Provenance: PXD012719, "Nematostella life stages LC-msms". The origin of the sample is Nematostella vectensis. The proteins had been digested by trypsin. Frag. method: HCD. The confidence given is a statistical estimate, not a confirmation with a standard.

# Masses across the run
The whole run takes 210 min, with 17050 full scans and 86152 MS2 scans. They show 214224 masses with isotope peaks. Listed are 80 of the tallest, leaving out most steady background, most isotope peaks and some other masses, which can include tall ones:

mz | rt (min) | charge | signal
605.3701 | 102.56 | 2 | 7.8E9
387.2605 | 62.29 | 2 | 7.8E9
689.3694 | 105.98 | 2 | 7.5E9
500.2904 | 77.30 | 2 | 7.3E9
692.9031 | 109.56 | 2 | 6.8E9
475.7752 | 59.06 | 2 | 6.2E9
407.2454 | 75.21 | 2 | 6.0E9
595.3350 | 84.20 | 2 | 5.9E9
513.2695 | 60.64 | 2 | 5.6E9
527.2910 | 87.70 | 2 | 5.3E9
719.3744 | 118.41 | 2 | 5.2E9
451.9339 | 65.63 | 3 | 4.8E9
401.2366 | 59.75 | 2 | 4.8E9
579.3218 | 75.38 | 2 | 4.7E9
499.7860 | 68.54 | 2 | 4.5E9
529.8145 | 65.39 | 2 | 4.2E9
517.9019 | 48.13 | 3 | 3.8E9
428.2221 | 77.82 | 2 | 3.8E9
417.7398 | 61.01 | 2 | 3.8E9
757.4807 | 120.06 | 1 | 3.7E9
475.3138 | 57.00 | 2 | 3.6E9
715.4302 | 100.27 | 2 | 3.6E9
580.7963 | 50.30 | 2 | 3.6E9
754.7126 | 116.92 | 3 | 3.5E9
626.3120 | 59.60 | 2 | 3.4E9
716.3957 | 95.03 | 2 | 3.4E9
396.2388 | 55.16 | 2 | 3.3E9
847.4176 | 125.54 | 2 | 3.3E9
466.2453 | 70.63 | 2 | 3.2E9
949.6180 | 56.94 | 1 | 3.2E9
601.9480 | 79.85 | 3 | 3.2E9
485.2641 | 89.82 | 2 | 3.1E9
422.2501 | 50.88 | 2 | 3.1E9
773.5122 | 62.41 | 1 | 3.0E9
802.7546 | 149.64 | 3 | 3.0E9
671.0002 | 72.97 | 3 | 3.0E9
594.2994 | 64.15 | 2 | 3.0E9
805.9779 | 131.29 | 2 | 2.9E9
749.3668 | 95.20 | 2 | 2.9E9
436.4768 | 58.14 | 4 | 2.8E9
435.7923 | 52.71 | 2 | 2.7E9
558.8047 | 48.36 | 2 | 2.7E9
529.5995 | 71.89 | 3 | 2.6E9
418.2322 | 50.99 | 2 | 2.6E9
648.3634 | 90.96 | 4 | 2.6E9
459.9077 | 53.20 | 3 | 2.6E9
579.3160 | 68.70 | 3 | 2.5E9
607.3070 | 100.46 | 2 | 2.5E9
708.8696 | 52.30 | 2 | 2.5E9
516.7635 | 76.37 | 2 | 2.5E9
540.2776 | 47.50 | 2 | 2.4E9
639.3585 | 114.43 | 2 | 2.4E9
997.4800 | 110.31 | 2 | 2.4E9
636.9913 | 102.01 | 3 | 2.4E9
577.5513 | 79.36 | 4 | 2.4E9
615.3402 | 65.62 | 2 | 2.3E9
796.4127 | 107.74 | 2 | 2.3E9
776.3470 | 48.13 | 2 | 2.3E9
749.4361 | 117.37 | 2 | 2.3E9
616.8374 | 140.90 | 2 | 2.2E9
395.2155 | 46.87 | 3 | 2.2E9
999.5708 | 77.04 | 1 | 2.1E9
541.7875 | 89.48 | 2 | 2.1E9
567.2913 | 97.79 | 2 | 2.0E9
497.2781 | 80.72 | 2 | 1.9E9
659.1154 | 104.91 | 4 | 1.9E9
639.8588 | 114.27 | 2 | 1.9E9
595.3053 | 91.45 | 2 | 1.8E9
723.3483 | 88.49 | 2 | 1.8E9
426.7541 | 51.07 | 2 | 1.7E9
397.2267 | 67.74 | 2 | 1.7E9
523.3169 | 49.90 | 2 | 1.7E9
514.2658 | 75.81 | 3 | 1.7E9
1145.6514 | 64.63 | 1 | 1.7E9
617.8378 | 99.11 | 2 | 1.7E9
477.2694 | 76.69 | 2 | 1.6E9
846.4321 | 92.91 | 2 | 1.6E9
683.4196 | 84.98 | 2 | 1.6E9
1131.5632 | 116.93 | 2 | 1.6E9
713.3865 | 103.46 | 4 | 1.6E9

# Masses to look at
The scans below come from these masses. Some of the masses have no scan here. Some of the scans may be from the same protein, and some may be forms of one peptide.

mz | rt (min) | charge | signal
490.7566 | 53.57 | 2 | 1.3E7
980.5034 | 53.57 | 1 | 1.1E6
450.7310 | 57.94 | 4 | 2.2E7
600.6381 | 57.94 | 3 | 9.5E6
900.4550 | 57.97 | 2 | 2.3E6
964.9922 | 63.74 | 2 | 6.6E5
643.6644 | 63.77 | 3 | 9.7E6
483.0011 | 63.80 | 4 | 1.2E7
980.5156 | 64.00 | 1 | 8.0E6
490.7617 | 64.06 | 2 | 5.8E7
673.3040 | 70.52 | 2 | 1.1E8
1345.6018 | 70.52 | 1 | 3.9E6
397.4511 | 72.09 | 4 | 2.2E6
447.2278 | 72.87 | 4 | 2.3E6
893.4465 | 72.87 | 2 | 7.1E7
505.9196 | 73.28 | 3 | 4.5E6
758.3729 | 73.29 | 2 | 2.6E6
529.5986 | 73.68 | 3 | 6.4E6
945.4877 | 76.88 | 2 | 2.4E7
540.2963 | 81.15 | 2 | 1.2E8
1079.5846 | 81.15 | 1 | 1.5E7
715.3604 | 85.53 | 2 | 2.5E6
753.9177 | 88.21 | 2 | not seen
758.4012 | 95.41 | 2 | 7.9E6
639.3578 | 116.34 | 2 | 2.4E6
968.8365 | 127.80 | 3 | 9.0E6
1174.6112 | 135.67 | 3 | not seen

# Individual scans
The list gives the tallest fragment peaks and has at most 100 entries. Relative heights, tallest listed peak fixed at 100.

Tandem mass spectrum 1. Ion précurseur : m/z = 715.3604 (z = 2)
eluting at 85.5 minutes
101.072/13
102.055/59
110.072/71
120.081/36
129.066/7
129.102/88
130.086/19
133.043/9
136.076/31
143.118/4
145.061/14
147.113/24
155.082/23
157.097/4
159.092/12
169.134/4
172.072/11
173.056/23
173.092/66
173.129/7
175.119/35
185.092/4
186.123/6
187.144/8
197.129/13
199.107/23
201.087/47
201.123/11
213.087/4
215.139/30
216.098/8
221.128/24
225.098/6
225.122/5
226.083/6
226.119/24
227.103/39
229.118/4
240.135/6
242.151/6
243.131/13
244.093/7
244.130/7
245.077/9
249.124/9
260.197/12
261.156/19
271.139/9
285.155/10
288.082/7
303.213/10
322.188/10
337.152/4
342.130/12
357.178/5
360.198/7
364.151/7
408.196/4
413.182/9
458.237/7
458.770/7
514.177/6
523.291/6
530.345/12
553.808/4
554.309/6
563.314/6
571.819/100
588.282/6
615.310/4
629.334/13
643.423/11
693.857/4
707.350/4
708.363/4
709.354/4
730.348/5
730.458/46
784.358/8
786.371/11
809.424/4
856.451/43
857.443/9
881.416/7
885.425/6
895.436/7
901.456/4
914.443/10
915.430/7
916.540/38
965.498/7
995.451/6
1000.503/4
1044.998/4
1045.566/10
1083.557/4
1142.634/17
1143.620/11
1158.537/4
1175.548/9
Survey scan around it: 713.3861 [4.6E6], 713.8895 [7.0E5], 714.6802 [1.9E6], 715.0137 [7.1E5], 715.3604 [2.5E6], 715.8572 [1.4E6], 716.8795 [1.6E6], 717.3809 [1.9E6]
Annotated peaks: y1 +R = 175.119; y2 +K = 303.213; y4 +NI = 530.345; y5 +L = 643.423; y6 +S = 730.458; y7 +W = 916.540; y7(2+) = 458.770; y8 +E = 1045.566; y8(2+) = 523.291; y9 +P = 1142.634; y9(2+) = 571.819; y10(2+) +D = 629.334; b1 +[Carbamyl]-E = 173.056; b2 +D = 288.082; b4 +PE = 514.177; y9-17(2+) = 563.314; a1 = 145.061; int DPE = 342.130; int PEW = 413.182; imm(E) = 102.055; imm(W) = 159.092
Peptide call: [Carbamyl]-EDPEWSLNIKR
Confidence: probable
Alternative assignments: nothing close
Source protein: Vitellogenin (NEMVEDRAFT_v1g205229, A7S177)

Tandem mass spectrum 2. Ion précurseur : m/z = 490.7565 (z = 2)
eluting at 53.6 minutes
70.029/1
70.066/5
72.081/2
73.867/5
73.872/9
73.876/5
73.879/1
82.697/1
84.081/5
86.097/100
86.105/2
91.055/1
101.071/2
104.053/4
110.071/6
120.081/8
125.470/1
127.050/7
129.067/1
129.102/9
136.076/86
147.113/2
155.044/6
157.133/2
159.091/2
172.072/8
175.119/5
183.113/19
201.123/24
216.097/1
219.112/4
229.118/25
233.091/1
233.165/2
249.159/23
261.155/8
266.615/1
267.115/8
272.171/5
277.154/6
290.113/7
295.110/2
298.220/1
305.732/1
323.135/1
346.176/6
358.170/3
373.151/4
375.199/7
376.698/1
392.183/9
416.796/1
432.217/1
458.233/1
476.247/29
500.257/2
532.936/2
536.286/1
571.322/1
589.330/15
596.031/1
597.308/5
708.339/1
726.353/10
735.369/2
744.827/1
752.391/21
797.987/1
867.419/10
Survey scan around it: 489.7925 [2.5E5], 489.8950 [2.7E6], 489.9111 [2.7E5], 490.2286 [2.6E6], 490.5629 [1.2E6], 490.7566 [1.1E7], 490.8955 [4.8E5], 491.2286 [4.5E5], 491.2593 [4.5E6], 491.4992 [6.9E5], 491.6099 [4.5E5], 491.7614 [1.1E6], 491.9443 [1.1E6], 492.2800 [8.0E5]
Annotated peaks: y1 +K = 147.113; y2 +N = 261.155; y3 +N = 375.199; y4 +T = 476.247; y5 +L = 589.330; y6 +Y = 752.391; y6(2+) = 376.698; y7 +D = 867.419; b2 +LD = 229.118; b3 +Y = 392.183; y1-18 = 129.102; y3-17 = 358.170; y4-18 = 458.233; y5-18 = 571.322; y6-17 = 735.369; a2 = 201.123; int TN = 216.097; int YL-28 = 249.159; int YL = 277.154; imm(K-17) = 84.081; imm(L/I) = 86.097; imm(Y) = 136.076
Peptide call: LDYLTNNK
Confidence: confident
Alternative assignments: nothing close
Source protein: Vitellogenin (NEMVEDRAFT_v1g205229, A7S177)

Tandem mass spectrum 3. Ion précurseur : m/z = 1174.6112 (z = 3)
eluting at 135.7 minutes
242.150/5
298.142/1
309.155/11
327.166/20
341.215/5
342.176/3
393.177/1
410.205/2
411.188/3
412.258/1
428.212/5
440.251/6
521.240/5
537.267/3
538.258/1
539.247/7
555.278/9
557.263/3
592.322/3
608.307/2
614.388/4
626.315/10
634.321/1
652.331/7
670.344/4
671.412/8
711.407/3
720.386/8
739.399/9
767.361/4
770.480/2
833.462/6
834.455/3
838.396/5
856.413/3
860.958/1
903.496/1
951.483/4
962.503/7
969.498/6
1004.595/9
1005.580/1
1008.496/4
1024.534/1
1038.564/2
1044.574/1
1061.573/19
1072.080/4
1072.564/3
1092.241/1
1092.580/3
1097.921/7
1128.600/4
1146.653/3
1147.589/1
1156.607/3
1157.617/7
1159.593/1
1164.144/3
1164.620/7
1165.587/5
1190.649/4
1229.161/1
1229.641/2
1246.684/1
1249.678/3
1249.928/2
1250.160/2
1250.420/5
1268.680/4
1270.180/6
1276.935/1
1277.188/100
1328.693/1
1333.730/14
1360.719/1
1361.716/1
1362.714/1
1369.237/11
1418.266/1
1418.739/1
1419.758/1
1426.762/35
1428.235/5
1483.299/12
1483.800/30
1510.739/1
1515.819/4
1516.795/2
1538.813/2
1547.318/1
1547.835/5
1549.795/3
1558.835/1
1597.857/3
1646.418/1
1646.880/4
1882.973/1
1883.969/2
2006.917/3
Annotated peaks: y6 = 614.388; y7 +G = 671.412; y8 +V = 770.480; y10 +FS = 1004.595; y12 +AD = 1190.649; y14 +VE = 1418.739; y15 +P = 1515.819; y20(2+) = 1072.080; y21(2+) +I = 1128.600; y22(2+) +A = 1164.144; y24(2+) +PE = 1277.188; y25(2+) +I = 1333.730; y26(2+) +A = 1369.237; y27(2+) +D = 1426.762; y28(2+) +I = 1483.299; y29(2+) +Q = 1547.318; y30(2+) +T = 1597.857; y31(2+) +P = 1646.418; y31(3+) = 1097.921; b5 = 557.263; b6 +I = 670.344; b8 +DA = 856.413; b9 +I = 969.498; y24-17(2+) = 1268.680; y26-17(2+) = 1360.719; y27-17(2+) = 1418.266; y29-17(2+) = 1538.813; b4-18 = 411.188; b5-18 = 539.247; b6-18 = 652.331; b7-18 = 767.361; b8-18 = 838.396; b9-18 = 951.483; b13-18 = 1361.716; b21-18(2+) = 1157.617; int QI = 242.150; int PEA = 298.142; int PTQ-18 = 309.155; int PTQ = 327.166; int PTQI = 440.251; int PTQID = 555.278; int PTQIDA = 626.315; b13-18 M+1 = 1362.714; y28(2+) M+1 = 1483.800
Peptide call: ETPTQIDAIPEAITELQRPVEADFSVGPSGLIK
Confidence: probable
Alternative assignments: nothing close
Source protein: Vitellogenin (NEMVEDRAFT_v1g205229, A7S177)

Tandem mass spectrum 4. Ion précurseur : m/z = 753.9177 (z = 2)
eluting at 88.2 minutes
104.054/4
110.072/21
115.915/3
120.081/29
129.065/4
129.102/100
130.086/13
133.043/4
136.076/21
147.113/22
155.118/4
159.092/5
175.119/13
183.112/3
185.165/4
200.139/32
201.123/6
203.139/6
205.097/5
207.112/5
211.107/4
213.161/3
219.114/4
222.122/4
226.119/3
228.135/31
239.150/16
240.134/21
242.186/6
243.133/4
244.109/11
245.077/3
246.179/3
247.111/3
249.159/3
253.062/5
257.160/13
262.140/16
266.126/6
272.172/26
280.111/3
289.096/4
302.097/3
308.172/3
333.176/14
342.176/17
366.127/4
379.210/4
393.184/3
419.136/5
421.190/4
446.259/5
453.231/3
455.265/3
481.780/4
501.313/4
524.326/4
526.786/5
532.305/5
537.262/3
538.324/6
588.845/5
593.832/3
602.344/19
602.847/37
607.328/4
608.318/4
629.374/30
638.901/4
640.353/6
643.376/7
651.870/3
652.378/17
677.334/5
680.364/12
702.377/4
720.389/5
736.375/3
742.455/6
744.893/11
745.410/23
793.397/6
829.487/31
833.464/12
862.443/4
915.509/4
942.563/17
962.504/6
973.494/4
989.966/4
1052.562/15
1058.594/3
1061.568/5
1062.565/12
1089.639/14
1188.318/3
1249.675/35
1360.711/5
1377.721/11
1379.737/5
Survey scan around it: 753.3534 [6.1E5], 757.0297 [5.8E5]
Annotated peaks: y1 +K = 147.113; y2 +D = 262.140; y3 +A = 333.176; y4 +L = 446.259; y8 = 915.509; y9 +H = 1052.562; y9(2+) = 526.786; y11(2+) +NI = 640.353; b2 +NI = 228.135; b3 +N = 342.176; b4 +I = 455.265; b6 +HQ = 720.389; b7 +L = 833.464; b8 +E = 962.504; b9 +V = 1061.568; b12 +LAD = 1360.711; y1-18 = 129.102; y1-17 = 130.086; b2-17 = 211.107; b6-18 = 702.377; a2 = 200.139; p-17(2+) = 745.410; int IHQ = 379.210; imm(H) = 110.072
Peptide call: NINIHQLEVLADK
Confidence: confident
Alternative assignments: nothing close
Source protein: Vitellogenin (NEMVEDRAFT_v1g205229, A7S177)

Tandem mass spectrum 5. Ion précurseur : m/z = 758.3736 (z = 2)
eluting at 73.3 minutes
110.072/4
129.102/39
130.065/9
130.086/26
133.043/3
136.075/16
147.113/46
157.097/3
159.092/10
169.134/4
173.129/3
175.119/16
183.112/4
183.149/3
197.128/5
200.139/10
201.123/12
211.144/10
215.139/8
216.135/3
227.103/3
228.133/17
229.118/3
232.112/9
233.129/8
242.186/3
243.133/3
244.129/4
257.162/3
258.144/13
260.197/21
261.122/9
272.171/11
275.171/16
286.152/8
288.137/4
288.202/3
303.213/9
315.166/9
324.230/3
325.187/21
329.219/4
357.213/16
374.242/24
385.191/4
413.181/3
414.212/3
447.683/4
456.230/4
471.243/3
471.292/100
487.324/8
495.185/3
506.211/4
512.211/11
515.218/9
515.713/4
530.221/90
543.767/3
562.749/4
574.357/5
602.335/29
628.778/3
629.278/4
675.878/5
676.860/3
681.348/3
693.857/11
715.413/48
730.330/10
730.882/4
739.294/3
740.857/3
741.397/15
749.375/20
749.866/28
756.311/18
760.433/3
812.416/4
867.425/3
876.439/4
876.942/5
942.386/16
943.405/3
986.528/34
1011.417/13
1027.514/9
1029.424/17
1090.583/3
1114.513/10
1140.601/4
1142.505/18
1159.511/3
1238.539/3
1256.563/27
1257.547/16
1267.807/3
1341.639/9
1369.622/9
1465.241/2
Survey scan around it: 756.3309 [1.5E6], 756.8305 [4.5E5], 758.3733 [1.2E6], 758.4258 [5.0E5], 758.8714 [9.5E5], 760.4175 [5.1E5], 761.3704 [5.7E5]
Annotated peaks: y1 +K = 147.113; y2 +I = 260.197; y3 +N = 374.242; y4 +L = 487.324; y5 +S = 574.357; y6 +W = 760.433; y8 +PE = 986.528; y11(2+) +RED = 693.857; b2 +ER = 286.152; b4 +ED = 530.221; b6 +PE = 756.311; b7 +W = 942.386; b8 +S = 1029.424; b8(2+) = 515.218; b9 +L = 1142.505; b10 +N = 1256.563; b10(2+) = 628.778; b11 +I = 1369.622; y1-18 = 129.102; y1-17 = 130.086; y2-18 = 242.186; y3-17 = 357.213; b4-18 = 512.211; b6-17 = 739.294; b8-18 = 1011.417; b8-18(2+) = 506.211; b9-18(2+) = 562.749; b10-18 = 1238.539; a9 = 1114.513; a11 = 1341.639; p-18(2+) = 749.375; p-17(2+) = 749.866; int SL-28 = 173.129; int SL-18 = 183.112; int LN-28 = 200.139; int SL = 201.123; int PE = 227.103; int LN = 228.133; int SLN = 315.166; int PEW = 413.181; imm(W) = 159.092; b10(2+) M+1 = 629.278
Peptide call: EREDPEWSLNIK
Confidence: confident
Alternative assignments: nothing close
Source protein: Vitellogenin (NEMVEDRAFT_v1g205229, A7S177)

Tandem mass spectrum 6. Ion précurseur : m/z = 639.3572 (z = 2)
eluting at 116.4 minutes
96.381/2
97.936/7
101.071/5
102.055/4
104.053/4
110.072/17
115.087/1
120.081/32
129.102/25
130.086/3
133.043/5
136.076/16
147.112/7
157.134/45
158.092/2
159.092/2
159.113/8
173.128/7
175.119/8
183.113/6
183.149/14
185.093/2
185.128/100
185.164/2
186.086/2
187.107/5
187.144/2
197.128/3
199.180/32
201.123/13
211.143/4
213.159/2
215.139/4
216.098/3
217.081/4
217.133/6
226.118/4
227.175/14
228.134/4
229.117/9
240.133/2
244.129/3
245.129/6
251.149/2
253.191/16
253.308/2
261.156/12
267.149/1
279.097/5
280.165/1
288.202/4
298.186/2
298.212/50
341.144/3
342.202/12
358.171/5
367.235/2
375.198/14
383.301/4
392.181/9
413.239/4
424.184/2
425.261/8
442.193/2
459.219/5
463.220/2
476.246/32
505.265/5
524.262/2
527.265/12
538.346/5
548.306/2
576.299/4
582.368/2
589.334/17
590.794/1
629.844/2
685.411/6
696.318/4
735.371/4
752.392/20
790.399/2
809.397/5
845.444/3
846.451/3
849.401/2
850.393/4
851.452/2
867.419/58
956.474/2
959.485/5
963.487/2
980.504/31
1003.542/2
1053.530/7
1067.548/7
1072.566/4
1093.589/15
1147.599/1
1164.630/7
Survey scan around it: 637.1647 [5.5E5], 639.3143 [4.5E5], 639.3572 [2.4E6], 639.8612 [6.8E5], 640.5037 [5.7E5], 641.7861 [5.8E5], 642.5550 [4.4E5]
Relative to scan 2, this peptide measures about 297.20 Da heavier. Recurring here: scan 2's y1, y2, y3, y4, y5, y6 and y7.
Annotated peaks: y1 +K = 147.112; y2 +N = 261.156; y3 +N = 375.198; y4 +T = 476.246; y5 +L = 589.334; y6 +Y = 752.392; y7 +D = 867.419; y8 +L = 980.504; y9 +L = 1093.589; y10 +A = 1164.630; b2 +LA = 185.128; b3 +L = 298.212; y1-18 = 129.102; y1-17 = 130.086; y2-17 = 244.129; y3-17 = 358.171; y4-17 = 459.219; y6-17 = 735.371; y7-17 = 850.393; y10-17 = 1147.599; a2 = 157.134; int LT-28 = 187.144; int LT-18 = 197.128; int LL-28 = 199.180; int LD-28 = 201.123; int LT = 215.139; int TN = 216.098; int LL = 227.175; int LD = 229.117; int DY = 279.097; int LLD = 342.202; int LDY = 392.181; int ALLD = 413.239; int LLDY = 505.265; imm(Y) = 136.076
Peptide call: LALLDYLTNNK
Confidence: confident
Alternative assignments: nothing close
Source protein: Vitellogenin (NEMVEDRAFT_v1g205229, A7S177)

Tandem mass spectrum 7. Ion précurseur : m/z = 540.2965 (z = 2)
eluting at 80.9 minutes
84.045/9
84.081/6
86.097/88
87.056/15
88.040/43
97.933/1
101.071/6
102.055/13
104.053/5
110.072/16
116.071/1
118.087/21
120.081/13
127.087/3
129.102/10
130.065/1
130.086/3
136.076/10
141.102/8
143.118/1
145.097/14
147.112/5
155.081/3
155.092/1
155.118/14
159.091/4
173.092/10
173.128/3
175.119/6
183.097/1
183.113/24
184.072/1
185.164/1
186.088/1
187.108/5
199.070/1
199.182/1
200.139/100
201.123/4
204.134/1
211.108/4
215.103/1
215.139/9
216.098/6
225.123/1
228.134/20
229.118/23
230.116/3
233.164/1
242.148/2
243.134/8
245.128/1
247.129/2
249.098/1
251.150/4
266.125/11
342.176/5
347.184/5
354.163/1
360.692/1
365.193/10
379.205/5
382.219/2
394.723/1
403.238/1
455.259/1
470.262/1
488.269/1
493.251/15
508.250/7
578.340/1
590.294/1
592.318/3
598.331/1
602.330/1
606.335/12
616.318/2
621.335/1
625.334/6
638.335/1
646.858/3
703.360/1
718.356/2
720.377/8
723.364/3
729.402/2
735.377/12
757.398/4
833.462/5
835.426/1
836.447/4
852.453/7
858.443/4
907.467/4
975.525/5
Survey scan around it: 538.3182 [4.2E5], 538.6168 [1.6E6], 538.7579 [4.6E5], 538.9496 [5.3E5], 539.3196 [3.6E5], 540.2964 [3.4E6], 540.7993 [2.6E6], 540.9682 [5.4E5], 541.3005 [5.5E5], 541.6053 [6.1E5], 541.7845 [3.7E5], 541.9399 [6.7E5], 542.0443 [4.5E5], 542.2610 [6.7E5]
Relative to scan 4, the neutral mass is about 427.24 Da lighter. The peaks in common include scan 4's b2, b3, b4, b6 and b7. Shifted by that mass: that scan's y8 to 488.269 (y4 here), y9 to 625.334 (y5 here).
Annotated peaks: y1 +V = 118.087; y2 +E = 247.129; y4 +QL = 488.269; y5 +H = 625.334; y7 +NI = 852.453; b2 +NI = 228.134; b3 +N = 342.176; b4 +I = 455.259; b5 +H = 592.318; b6 +Q = 720.377; b6(2+) = 360.692; b7 +L = 833.462; y2-18 = 229.118; y4-18 = 470.262; y7-17 = 835.426; b2-17 = 211.108; b6-17 = 703.360; a1 = 87.056; a2 = 200.139; int LE-28 = 215.139; int LE-18 = 225.123; int QL = 242.148; int LE = 243.134; int IH = 251.150; int HQ = 266.125; int NIH = 365.193; int IHQ = 379.205; int NIHQ = 493.251; int HQLE = 508.250; imm(E-18) = 84.045; imm(L/I) = 86.097; imm(Q) = 101.071; imm(E) = 102.055; imm(H) = 110.072
Peptide call: NINIHQLEV
Confidence: confident
Alternative assignments: nothing close
Source protein: Vitellogenin (NEMVEDRAFT_v1g205229, A7S177)

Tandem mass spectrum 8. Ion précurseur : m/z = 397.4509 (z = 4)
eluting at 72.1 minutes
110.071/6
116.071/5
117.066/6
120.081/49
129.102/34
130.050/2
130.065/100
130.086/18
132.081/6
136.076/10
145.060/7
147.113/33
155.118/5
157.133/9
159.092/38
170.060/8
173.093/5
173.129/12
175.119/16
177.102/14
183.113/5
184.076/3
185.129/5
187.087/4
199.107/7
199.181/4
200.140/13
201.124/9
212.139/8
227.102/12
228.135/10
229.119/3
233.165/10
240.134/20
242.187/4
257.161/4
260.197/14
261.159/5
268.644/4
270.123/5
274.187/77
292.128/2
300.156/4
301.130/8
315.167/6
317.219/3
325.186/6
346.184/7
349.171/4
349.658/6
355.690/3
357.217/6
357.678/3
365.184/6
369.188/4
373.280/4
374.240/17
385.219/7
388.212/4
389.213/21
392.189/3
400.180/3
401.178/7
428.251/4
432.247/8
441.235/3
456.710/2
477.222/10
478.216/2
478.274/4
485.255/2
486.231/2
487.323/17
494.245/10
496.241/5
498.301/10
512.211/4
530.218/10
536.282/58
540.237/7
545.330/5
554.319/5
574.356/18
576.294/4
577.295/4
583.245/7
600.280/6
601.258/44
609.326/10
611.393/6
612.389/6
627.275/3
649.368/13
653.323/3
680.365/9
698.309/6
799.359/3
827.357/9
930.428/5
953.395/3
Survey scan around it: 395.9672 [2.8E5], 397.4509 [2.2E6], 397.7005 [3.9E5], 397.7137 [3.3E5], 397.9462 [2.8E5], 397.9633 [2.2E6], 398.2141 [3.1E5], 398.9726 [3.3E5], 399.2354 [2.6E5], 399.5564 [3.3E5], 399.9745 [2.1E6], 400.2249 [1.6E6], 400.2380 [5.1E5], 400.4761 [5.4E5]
Relative to scan 5, this peptide measures about 71.04 Da heavier. Recurring here: scan 5's y1, y2, y3, y4 and y5. Shifted by that mass: scan 5's b4 to 601.258 (b5 here), b6 to 827.357 (b7 here).
Annotated peaks: y1 +K = 147.113; y2 +I = 260.197; y3 +N = 374.240; y4 +L = 487.323; y5 +S = 574.356; b4 = 486.231; b5 +D = 601.258; b5(2+) = 301.130; b6 +P = 698.309; b6(2+) = 349.658; b7 +E = 827.357; y1-18 = 129.102; y1-17 = 130.086; y2-18 = 242.187; y3-17 = 357.217; y8-17(2+) = 485.255; b5-18 = 583.245; b5-18(2+) = 292.128; a2 = 173.093; a7 = 799.359; int SLN = 315.167; int RED = 401.178; int SLNI = 428.251; int ERED = 530.218; imm(W) = 159.092
Peptide call: AEREDPEWSLNIK
Confidence: confident
Alternative assignments: nothing close
Source protein: Vitellogenin (NEMVEDRAFT_v1g205229, A7S177)
Probably mixed in: RHFIC[Carbamidomethyl]SEILDAVK [z=4] - y3 = 317.219; y4 = 432.247; b3 = 441.235; y5 = 545.330; b4 = 554.319; b7 = 930.428

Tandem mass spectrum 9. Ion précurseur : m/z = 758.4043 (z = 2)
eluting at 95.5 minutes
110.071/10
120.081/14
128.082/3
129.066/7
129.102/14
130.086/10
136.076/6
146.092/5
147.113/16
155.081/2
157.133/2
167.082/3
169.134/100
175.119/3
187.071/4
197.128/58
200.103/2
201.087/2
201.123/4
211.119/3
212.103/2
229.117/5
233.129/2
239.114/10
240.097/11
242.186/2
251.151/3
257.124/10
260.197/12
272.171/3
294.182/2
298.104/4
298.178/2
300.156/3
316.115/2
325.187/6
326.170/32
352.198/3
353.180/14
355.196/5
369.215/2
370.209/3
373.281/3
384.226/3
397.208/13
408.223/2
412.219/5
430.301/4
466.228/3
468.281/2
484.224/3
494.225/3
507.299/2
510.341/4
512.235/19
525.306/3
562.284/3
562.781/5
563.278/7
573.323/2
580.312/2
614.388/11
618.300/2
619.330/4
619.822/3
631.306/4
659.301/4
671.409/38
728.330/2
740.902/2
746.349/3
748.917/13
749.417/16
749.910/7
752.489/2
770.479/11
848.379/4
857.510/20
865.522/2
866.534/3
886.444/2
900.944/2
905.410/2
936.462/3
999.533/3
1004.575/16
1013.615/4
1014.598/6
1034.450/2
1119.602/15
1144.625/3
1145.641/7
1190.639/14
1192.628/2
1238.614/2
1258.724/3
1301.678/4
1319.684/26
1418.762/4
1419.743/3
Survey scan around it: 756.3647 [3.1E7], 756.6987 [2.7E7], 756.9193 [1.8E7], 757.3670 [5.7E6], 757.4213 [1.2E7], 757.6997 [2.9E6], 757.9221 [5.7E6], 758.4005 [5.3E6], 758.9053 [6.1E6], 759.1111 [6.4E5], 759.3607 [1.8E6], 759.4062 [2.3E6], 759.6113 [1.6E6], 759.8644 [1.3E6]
Against scan 3, this peptide measures about 2006.02 Da lighter. Recurring here: scan 3's y6, y7, y8, y10, y12 and y14.
Annotated peaks: y1 +K = 147.113; y2 +I = 260.197; y3 +L = 373.281; y4 +G = 430.301; y6 +PS = 614.388; y7 +G = 671.409; y8 +V = 770.479; y9 +S = 857.510; y10 +F = 1004.575; y11 +D = 1119.602; y12 +A = 1190.639; y13 +E = 1319.684; y14 +V = 1418.762; b2 +PV = 197.128; b3 +E = 326.170; b4 +A = 397.208; b5 +D = 512.235; b6 +F = 659.301; y1-18 = 129.102; y1-17 = 130.086; y2-18 = 242.186; y13-18 = 1301.678; b5-18 = 494.225; b7-18 = 728.330; b13-18 = 1238.614; a2 = 169.134; a3 = 298.178; a4 = 369.215; a6 = 631.306; int GP = 155.081; int AD = 187.071; int EA = 201.087; int VE-28 = 201.123; int VE = 229.117; int EAD-18 = 298.104; int VEA = 300.156; int EAD = 316.115; int PSGL = 355.196; int PSGLI = 468.281; imm(F) = 120.081
Peptide call: PVEADFSVGPSGLIK
Confidence: confident
Alternative assignments: nothing close
Source protein: Vitellogenin (NEMVEDRAFT_v1g205229, A7S177)

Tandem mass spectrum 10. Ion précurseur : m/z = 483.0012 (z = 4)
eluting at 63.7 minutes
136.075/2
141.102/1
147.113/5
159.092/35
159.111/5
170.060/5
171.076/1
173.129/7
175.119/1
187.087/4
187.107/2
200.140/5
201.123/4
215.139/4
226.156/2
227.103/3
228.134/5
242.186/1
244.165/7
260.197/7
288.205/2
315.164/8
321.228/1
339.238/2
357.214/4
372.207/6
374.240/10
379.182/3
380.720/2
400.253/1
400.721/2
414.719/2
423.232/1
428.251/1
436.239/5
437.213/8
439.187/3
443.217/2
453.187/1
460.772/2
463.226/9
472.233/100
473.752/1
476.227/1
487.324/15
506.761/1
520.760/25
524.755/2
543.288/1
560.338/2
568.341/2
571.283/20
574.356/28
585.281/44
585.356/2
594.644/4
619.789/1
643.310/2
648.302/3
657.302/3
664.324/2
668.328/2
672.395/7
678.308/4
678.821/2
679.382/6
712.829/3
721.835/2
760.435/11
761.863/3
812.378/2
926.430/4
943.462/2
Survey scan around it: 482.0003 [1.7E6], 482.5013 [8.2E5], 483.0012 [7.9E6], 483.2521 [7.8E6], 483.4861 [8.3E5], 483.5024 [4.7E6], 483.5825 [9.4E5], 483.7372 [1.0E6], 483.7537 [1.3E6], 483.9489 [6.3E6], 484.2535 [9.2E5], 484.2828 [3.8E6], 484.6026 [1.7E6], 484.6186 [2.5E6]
Against scan 8, the neutral mass is about 342.20 Da heavier. Shared peaks include that scan's y1, y2, y3, y4 and y5. Moved by the same mass, divided by the ion's charge: that scan's b5 to 943.462 (b8 here), b5(2+) to 472.233 (b8(2+) here), b6(2+) to 520.760 (b9(2+) here).
Annotated peaks: y1 +K = 147.113; y2 +I = 260.197; y3 +N = 374.240; y4 +L = 487.324; y4(2+) = 244.165; y5 +S = 574.356; y6 +W = 760.435; y6(2+) = 380.720; b2 +SV = 187.107; b5 +RAE = 543.288; b7(2+) +RE = 414.719; b8 +D = 943.462; b8(2+) = 472.233; b9(2+) +P = 520.760; b10(2+) +E = 585.281; b12(2+) +WS = 721.835; y2-18 = 242.186; y3-17 = 357.214; y6-17(2+) = 372.207; y7-18(2+) = 436.239; b8-17 = 926.430; b8-18(2+) = 463.226; b12-18(2+) = 712.829; a2 = 159.111; int SL-28 = 173.129; int LN-28 = 200.140; int SL = 201.123; int PE = 227.103; int LN = 228.134; int SLN = 315.164; int SLNI = 428.251; imm(W) = 159.092
Peptide call: SVRAEREDPEWSLNIK
Confidence: confident
Alternative assignments: nothing close
Source protein: Vitellogenin (NEMVEDRAFT_v1g205229, A7S177)

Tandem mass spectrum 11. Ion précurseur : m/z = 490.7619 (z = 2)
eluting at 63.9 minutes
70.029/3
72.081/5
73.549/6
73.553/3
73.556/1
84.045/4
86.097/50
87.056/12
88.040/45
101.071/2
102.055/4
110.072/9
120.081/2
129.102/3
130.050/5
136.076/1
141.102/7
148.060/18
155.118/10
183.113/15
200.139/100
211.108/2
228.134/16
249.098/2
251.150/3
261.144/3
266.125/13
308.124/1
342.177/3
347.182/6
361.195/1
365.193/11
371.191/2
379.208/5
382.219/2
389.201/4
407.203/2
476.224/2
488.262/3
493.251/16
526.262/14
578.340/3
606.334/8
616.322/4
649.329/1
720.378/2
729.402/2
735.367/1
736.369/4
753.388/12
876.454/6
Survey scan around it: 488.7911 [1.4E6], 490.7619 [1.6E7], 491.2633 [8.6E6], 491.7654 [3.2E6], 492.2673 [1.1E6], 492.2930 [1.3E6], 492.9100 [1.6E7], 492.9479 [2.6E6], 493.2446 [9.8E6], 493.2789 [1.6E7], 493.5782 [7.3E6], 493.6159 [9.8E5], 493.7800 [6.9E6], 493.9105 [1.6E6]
Relative to scan 7, the neutral mass is about 99.07 Da lighter. Recurring here: scan 7's b2, b3 and b6. Shifted by that mass: scan 7's y2 to 148.060 (y1 here), y4 to 389.201 (y3 here), y5 to 526.262 (y4 here), y7 to 753.388 (y6 here).
Annotated peaks: y1 +E = 148.060; y2 +L = 261.144; y3 +Q = 389.201; y4 +H = 526.262; y6 +NI = 753.388; b2 +NI = 228.134; b3 +N = 342.177; b6 +IHQ = 720.378; y1-18 = 130.050; y3-18 = 371.191; y6-17 = 736.369; b2-17 = 211.108; a1 = 87.056; a2 = 200.139; int IH = 251.150; int HQ = 266.125; int NIH = 365.193; int IHQ = 379.208; int NIHQ = 493.251; imm(E-18) = 84.045; imm(L/I) = 86.097; imm(Q) = 101.071; imm(E) = 102.055; imm(H) = 110.072
Peptide call: NINIHQLE
Confidence: confident
Alternative assignments: nothing close
Source protein: Vitellogenin (NEMVEDRAFT_v1g205229, A7S177)

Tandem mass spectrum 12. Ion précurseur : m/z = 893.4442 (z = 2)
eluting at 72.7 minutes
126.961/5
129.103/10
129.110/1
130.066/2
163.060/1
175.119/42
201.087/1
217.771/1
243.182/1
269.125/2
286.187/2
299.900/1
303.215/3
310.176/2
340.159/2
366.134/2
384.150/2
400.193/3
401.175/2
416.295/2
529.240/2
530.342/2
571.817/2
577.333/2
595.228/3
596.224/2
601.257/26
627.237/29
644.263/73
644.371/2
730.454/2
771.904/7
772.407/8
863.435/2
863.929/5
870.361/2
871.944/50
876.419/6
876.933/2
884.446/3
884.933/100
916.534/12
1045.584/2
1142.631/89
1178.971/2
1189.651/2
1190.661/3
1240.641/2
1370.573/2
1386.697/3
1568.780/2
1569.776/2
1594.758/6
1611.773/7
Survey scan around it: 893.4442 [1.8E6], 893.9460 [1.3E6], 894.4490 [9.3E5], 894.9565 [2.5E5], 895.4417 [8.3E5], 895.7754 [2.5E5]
Relative to scan 1, this peptide measures about 356.17 Da heavier. The peaks in common include scan 1's y1, y2, y4, y6, y7, y8, y9 and y9(2+). Shifted by that mass: scan 1's b2 to 644.263 (b5 here), b4 to 870.361 (b7 here).
Annotated peaks: y1 +R = 175.119; y2 +K = 303.215; y3 +I = 416.295; y4 +N = 530.342; y6 +SL = 730.454; y7 +W = 916.534; y8 +E = 1045.584; y9 +P = 1142.631; y9(2+) = 571.817; y11 +ED = 1386.697; y12(2+) +R = 771.904; b3 +[Carbamyl]-AER = 400.193; b4 +E = 529.240; b5 +D = 644.263; b7 +PE = 870.361; b13 = 1611.773; y2-17 = 286.187; y10-17 = 1240.641; b5-17 = 627.237; b13-17 = 1594.758; p-18(2+) = 884.446; p-17(2+) = 884.933; int RED = 401.175; y12(2+) M+1 = 772.407
Peptide call: [Carbamyl]-AEREDPEWSLNIKR
Confidence: likely
Alternative assignments: nothing close
Source protein: Vitellogenin (NEMVEDRAFT_v1g205229, A7S177), if the peptide is right

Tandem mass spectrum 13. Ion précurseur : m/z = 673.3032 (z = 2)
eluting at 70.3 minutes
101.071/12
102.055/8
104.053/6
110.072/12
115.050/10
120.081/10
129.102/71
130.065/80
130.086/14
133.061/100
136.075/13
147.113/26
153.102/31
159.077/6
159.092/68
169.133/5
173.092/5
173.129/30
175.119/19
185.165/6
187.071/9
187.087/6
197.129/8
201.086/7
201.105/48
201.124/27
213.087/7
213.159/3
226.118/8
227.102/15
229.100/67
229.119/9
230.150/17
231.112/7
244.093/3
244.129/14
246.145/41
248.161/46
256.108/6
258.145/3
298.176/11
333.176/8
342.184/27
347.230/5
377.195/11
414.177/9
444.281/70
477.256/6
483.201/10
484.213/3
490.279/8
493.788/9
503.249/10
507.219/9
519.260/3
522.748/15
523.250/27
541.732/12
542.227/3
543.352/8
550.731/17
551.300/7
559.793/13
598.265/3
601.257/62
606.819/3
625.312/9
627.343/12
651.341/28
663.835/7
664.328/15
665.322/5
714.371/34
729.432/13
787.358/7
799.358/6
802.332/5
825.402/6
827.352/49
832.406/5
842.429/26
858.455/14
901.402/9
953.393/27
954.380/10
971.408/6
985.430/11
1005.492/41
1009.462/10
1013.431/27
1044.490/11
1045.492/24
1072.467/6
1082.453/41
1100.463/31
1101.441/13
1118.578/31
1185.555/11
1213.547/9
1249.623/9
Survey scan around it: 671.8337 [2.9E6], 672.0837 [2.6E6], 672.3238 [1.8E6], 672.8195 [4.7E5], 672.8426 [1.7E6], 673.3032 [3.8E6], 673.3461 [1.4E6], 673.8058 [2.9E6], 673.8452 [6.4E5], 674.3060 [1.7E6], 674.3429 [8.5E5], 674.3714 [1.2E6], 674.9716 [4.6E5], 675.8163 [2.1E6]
Compared with scan 8, the neutral mass is about 241.18 Da lighter. Shared peaks include scan 8's b5 and b7. Shifted by that mass: that scan's y3 to 133.061 (y1 here), y4 to 246.145 (y2 here), y5 to 333.176 (y3 here).
Annotated peaks: y1 +N = 133.061; y2 +L = 246.145; y3 +S = 333.176; y4 +W = 519.260; b2 +AE = 201.086; b5 +RED = 601.257; b7 +PE = 827.352; b7(2+) = 414.177; b8 +W = 1013.431; b8(2+) = 507.219; b9 +S = 1100.463; b9(2+) = 550.731; b10 +L = 1213.547; y1-18 = 115.050; y2-17 = 229.119; y8-18 = 971.408; b9-18 = 1082.453; b9-18(2+) = 541.732; b9-17(2+) = 542.227; a2 = 173.092; a7 = 799.358; a8 = 985.430; a9 = 1072.467; a10 = 1185.555; imm(E) = 102.055; imm(W) = 159.092
Peptide call: AEREDPEWSLN
Confidence: confident
Alternative assignments: nothing close
Source protein: Vitellogenin (NEMVEDRAFT_v1g205229, A7S177)

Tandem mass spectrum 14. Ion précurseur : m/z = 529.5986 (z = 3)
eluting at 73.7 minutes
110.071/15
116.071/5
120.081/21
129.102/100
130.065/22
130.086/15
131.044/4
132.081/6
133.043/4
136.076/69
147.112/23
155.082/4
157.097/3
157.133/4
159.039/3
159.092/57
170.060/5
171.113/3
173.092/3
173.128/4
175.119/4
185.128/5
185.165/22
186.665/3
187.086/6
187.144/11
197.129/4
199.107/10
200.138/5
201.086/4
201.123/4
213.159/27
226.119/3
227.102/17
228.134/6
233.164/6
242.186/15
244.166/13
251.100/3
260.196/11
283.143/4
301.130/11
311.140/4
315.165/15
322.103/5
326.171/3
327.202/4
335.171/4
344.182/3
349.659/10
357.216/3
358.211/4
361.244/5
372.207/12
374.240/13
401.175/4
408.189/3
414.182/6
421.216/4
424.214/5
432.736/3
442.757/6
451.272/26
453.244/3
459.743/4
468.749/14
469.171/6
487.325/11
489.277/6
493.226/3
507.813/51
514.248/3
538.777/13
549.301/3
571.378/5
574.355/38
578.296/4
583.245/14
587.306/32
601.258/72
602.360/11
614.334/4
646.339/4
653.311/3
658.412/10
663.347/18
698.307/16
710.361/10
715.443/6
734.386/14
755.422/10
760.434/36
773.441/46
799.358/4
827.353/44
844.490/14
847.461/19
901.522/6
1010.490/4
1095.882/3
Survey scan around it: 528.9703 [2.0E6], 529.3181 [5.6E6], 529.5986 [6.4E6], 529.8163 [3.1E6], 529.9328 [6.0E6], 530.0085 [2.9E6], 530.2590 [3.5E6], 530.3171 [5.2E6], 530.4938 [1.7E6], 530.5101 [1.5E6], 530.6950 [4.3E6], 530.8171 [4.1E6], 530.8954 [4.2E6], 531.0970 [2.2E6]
Same neutral mass as scan 8, in a different charge state, but 2 min later. Recurring here: scan 8's b6, b6(2+), b7, y1, y2, y3, y4 and y5.
Annotated peaks: y1 +K = 147.112; y2 +I = 260.196; y3 +N = 374.240; y4 +L = 487.325; y4(2+) = 244.166; y5 +S = 574.355; y6 +W = 760.434; b2 +AE = 201.086; b5 +RED = 601.258; b5(2+) = 301.130; b6 +P = 698.307; b6(2+) = 349.659; b7 +E = 827.353; b7(2+) = 414.182; y1-18 = 129.102; y1-17 = 130.086; y2-18 = 242.186; y3-17 = 357.216; y6-17(2+) = 372.207; b5-18 = 583.245; a2 = 173.092; a7 = 799.358; int SLN = 315.165; int RED = 401.175; imm(W) = 159.092
Peptide call: AEREDPEWSLNIK
Confidence: confident
Alternative assignments: nothing close
Source protein: Vitellogenin (NEMVEDRAFT_v1g205229, A7S177)

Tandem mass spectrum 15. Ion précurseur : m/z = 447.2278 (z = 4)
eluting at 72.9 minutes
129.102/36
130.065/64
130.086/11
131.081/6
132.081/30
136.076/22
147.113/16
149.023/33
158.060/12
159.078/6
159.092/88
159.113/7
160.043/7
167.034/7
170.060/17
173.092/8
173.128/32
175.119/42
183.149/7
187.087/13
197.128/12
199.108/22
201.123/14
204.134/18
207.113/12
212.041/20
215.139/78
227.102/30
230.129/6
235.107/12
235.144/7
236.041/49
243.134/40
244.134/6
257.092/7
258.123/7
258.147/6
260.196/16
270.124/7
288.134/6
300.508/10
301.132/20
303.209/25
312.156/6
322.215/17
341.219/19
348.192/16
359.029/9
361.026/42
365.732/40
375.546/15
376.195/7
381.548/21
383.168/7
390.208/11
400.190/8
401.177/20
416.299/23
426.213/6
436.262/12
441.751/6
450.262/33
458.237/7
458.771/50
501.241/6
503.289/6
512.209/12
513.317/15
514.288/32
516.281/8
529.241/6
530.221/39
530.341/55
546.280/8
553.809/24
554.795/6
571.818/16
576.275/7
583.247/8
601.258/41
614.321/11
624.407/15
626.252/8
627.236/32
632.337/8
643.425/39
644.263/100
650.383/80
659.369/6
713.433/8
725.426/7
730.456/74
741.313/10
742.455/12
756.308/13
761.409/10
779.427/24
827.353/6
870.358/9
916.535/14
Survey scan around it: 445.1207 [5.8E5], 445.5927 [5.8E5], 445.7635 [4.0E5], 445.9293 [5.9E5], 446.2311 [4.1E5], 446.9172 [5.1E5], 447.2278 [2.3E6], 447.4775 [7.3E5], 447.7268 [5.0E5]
Relative to scan 1, this peptide measures about 356.18 Da heavier. Recurring here: scan 1's y1, y4, y5, y6, y7, y7(2+) and y9(2+). Moved by the same mass: scan 1's b1 to 529.241 (b4 here), b2 to 644.263 (b5 here), b4 to 870.358 (b7 here).
Annotated peaks: y1 +R = 175.119; y3 +IK = 416.299; y4 +N = 530.341; y5 +L = 643.425; y5(2+) = 322.215; y6 +S = 730.456; y6(2+) = 365.732; y7 +W = 916.535; y7(2+) = 458.771; y9(2+) +PE = 571.818; y9(3+) = 381.548; b3 +[Carbamyl]-AER = 400.190; b4 +E = 529.241; b5 +D = 644.263; b6 +P = 741.313; b7 +E = 870.358; y4-17 = 513.317; y6-17 = 713.433; y7-17(2+) = 450.262; y8-18(2+) = 514.288; b3-17 = 383.168; b4-17 = 512.209; b5-18 = 626.252; b5-17 = 627.236; a4 = 501.241; int LNI = 341.219; int RED = 401.177; int ERED = 530.221; imm(W) = 159.092
Peptide call: [Carbamyl]-AEREDPEWSLNIKR
Confidence: likely
Alternative assignments: nothing close
Source protein: Vitellogenin (NEMVEDRAFT_v1g205229, A7S177), if the peptide is right

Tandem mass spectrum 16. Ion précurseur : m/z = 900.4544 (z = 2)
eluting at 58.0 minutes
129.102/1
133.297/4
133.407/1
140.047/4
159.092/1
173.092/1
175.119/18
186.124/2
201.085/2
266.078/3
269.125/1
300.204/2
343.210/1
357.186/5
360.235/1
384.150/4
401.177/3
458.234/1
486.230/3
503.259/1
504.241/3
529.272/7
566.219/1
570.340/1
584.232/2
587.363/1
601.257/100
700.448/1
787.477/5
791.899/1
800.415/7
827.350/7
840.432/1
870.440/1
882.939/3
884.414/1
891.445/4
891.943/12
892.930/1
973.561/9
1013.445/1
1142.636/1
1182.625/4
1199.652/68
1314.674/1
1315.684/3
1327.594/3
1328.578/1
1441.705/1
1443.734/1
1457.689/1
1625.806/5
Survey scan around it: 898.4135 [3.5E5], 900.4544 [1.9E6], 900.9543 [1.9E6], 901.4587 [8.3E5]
Compared with scan 8, the neutral mass is about 213.12 Da heavier. Recurring here: that scan's b4, b5 and b7. Shifted by that mass: scan 8's y1 to 360.235 (y2 here), y3 to 587.363 (y4 here), y4 to 700.448 (y5 here), y5 to 787.477 (y6 here).
Annotated peaks: y1 +R = 175.119; y2 +K[Carbamidomethyl] = 360.235; y4 +NI = 587.363; y5 +L = 700.448; y6 +S = 787.477; y7 +W = 973.561; y9 +PE = 1199.652; y10 +D = 1314.674; y11 +E = 1443.734; y12(2+) +R = 800.415; b2 +AE = 201.085; b3 +R = 357.186; b4 +E = 486.230; b5 +D = 601.257; b7 +PE = 827.350; b8 +W = 1013.445; b11 +SLN = 1327.594; b13 +IK[Carbamidomethyl] = 1625.806; y2-17 = 343.210; y4-17 = 570.340; y9-17 = 1182.625; y12-17(2+) = 791.899; b5-17 = 584.232; a2 = 173.092; a4 = 458.234; p-18(2+) = 891.445; p-17(2+) = 891.943; int RED = 401.177; imm(W) = 159.092
Peptide call: AEREDPEWSLNIK[Carbamidomethyl]R
Confidence: probable
Alternative assignments: nothing close
Source protein: Vitellogenin (NEMVEDRAFT_v1g205229, A7S177)

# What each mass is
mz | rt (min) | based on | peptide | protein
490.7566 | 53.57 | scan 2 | LDYLTNNK | Vitellogenin (A7S177)
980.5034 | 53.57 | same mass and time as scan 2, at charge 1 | LDYLTNNK | Vitellogenin (A7S177)
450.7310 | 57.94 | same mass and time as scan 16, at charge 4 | AEREDPEWSLNIK[Carbamidomethyl]R | Vitellogenin (A7S177)
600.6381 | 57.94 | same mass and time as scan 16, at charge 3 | AEREDPEWSLNIK[Carbamidomethyl]R | Vitellogenin (A7S177)
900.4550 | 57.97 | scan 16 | AEREDPEWSLNIK[Carbamidomethyl]R | Vitellogenin (A7S177)
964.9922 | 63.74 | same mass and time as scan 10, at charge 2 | SVRAEREDPEWSLNIK | Vitellogenin (A7S177)
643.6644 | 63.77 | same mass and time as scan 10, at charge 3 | SVRAEREDPEWSLNIK | Vitellogenin (A7S177)
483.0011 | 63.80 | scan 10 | SVRAEREDPEWSLNIK | Vitellogenin (A7S177)
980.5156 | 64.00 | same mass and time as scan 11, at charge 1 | NINIHQLE | Vitellogenin (A7S177)
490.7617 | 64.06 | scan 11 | NINIHQLE | Vitellogenin (A7S177)
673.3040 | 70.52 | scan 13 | AEREDPEWSLN | Vitellogenin (A7S177)
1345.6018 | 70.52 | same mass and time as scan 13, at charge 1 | AEREDPEWSLN | Vitellogenin (A7S177)
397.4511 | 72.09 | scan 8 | AEREDPEWSLNIK | Vitellogenin (A7S177)
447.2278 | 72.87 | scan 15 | [Carbamyl]-AEREDPEWSLNIKR (uncertain) | Vitellogenin (A7S177), if the peptide is right
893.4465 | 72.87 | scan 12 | [Carbamyl]-AEREDPEWSLNIKR (uncertain) | Vitellogenin (A7S177), if the peptide is right
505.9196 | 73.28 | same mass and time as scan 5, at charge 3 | EREDPEWSLNIK | Vitellogenin (A7S177)
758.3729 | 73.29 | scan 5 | EREDPEWSLNIK | Vitellogenin (A7S177)
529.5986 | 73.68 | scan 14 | AEREDPEWSLNIK | Vitellogenin (A7S177)
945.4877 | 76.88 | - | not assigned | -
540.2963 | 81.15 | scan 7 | NINIHQLEV | Vitellogenin (A7S177)
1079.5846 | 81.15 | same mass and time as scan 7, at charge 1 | NINIHQLEV | Vitellogenin (A7S177)
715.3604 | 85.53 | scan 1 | [Carbamyl]-EDPEWSLNIKR | Vitellogenin (A7S177)
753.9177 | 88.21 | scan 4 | NINIHQLEVLADK | Vitellogenin (A7S177)
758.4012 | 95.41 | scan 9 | PVEADFSVGPSGLIK | Vitellogenin (A7S177)
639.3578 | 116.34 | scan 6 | LALLDYLTNNK | Vitellogenin (A7S177)
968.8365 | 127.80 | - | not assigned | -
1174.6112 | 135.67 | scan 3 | ETPTQIDAIPEAITELQRPVEADFSVGPSGLIK | Vitellogenin (A7S177)

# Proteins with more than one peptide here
- Scans 1, 2, 3, 4, 5, 6, 7, 8, 9, 10, 11, 13, 14 and 16: 13 peptides of Vitellogenin (NEMVEDRAFT_v1g205229, A7S177). These scans cover residues 49-59 and 143-205 of its 1488 residues. Scans 12 and 15 may belong here too.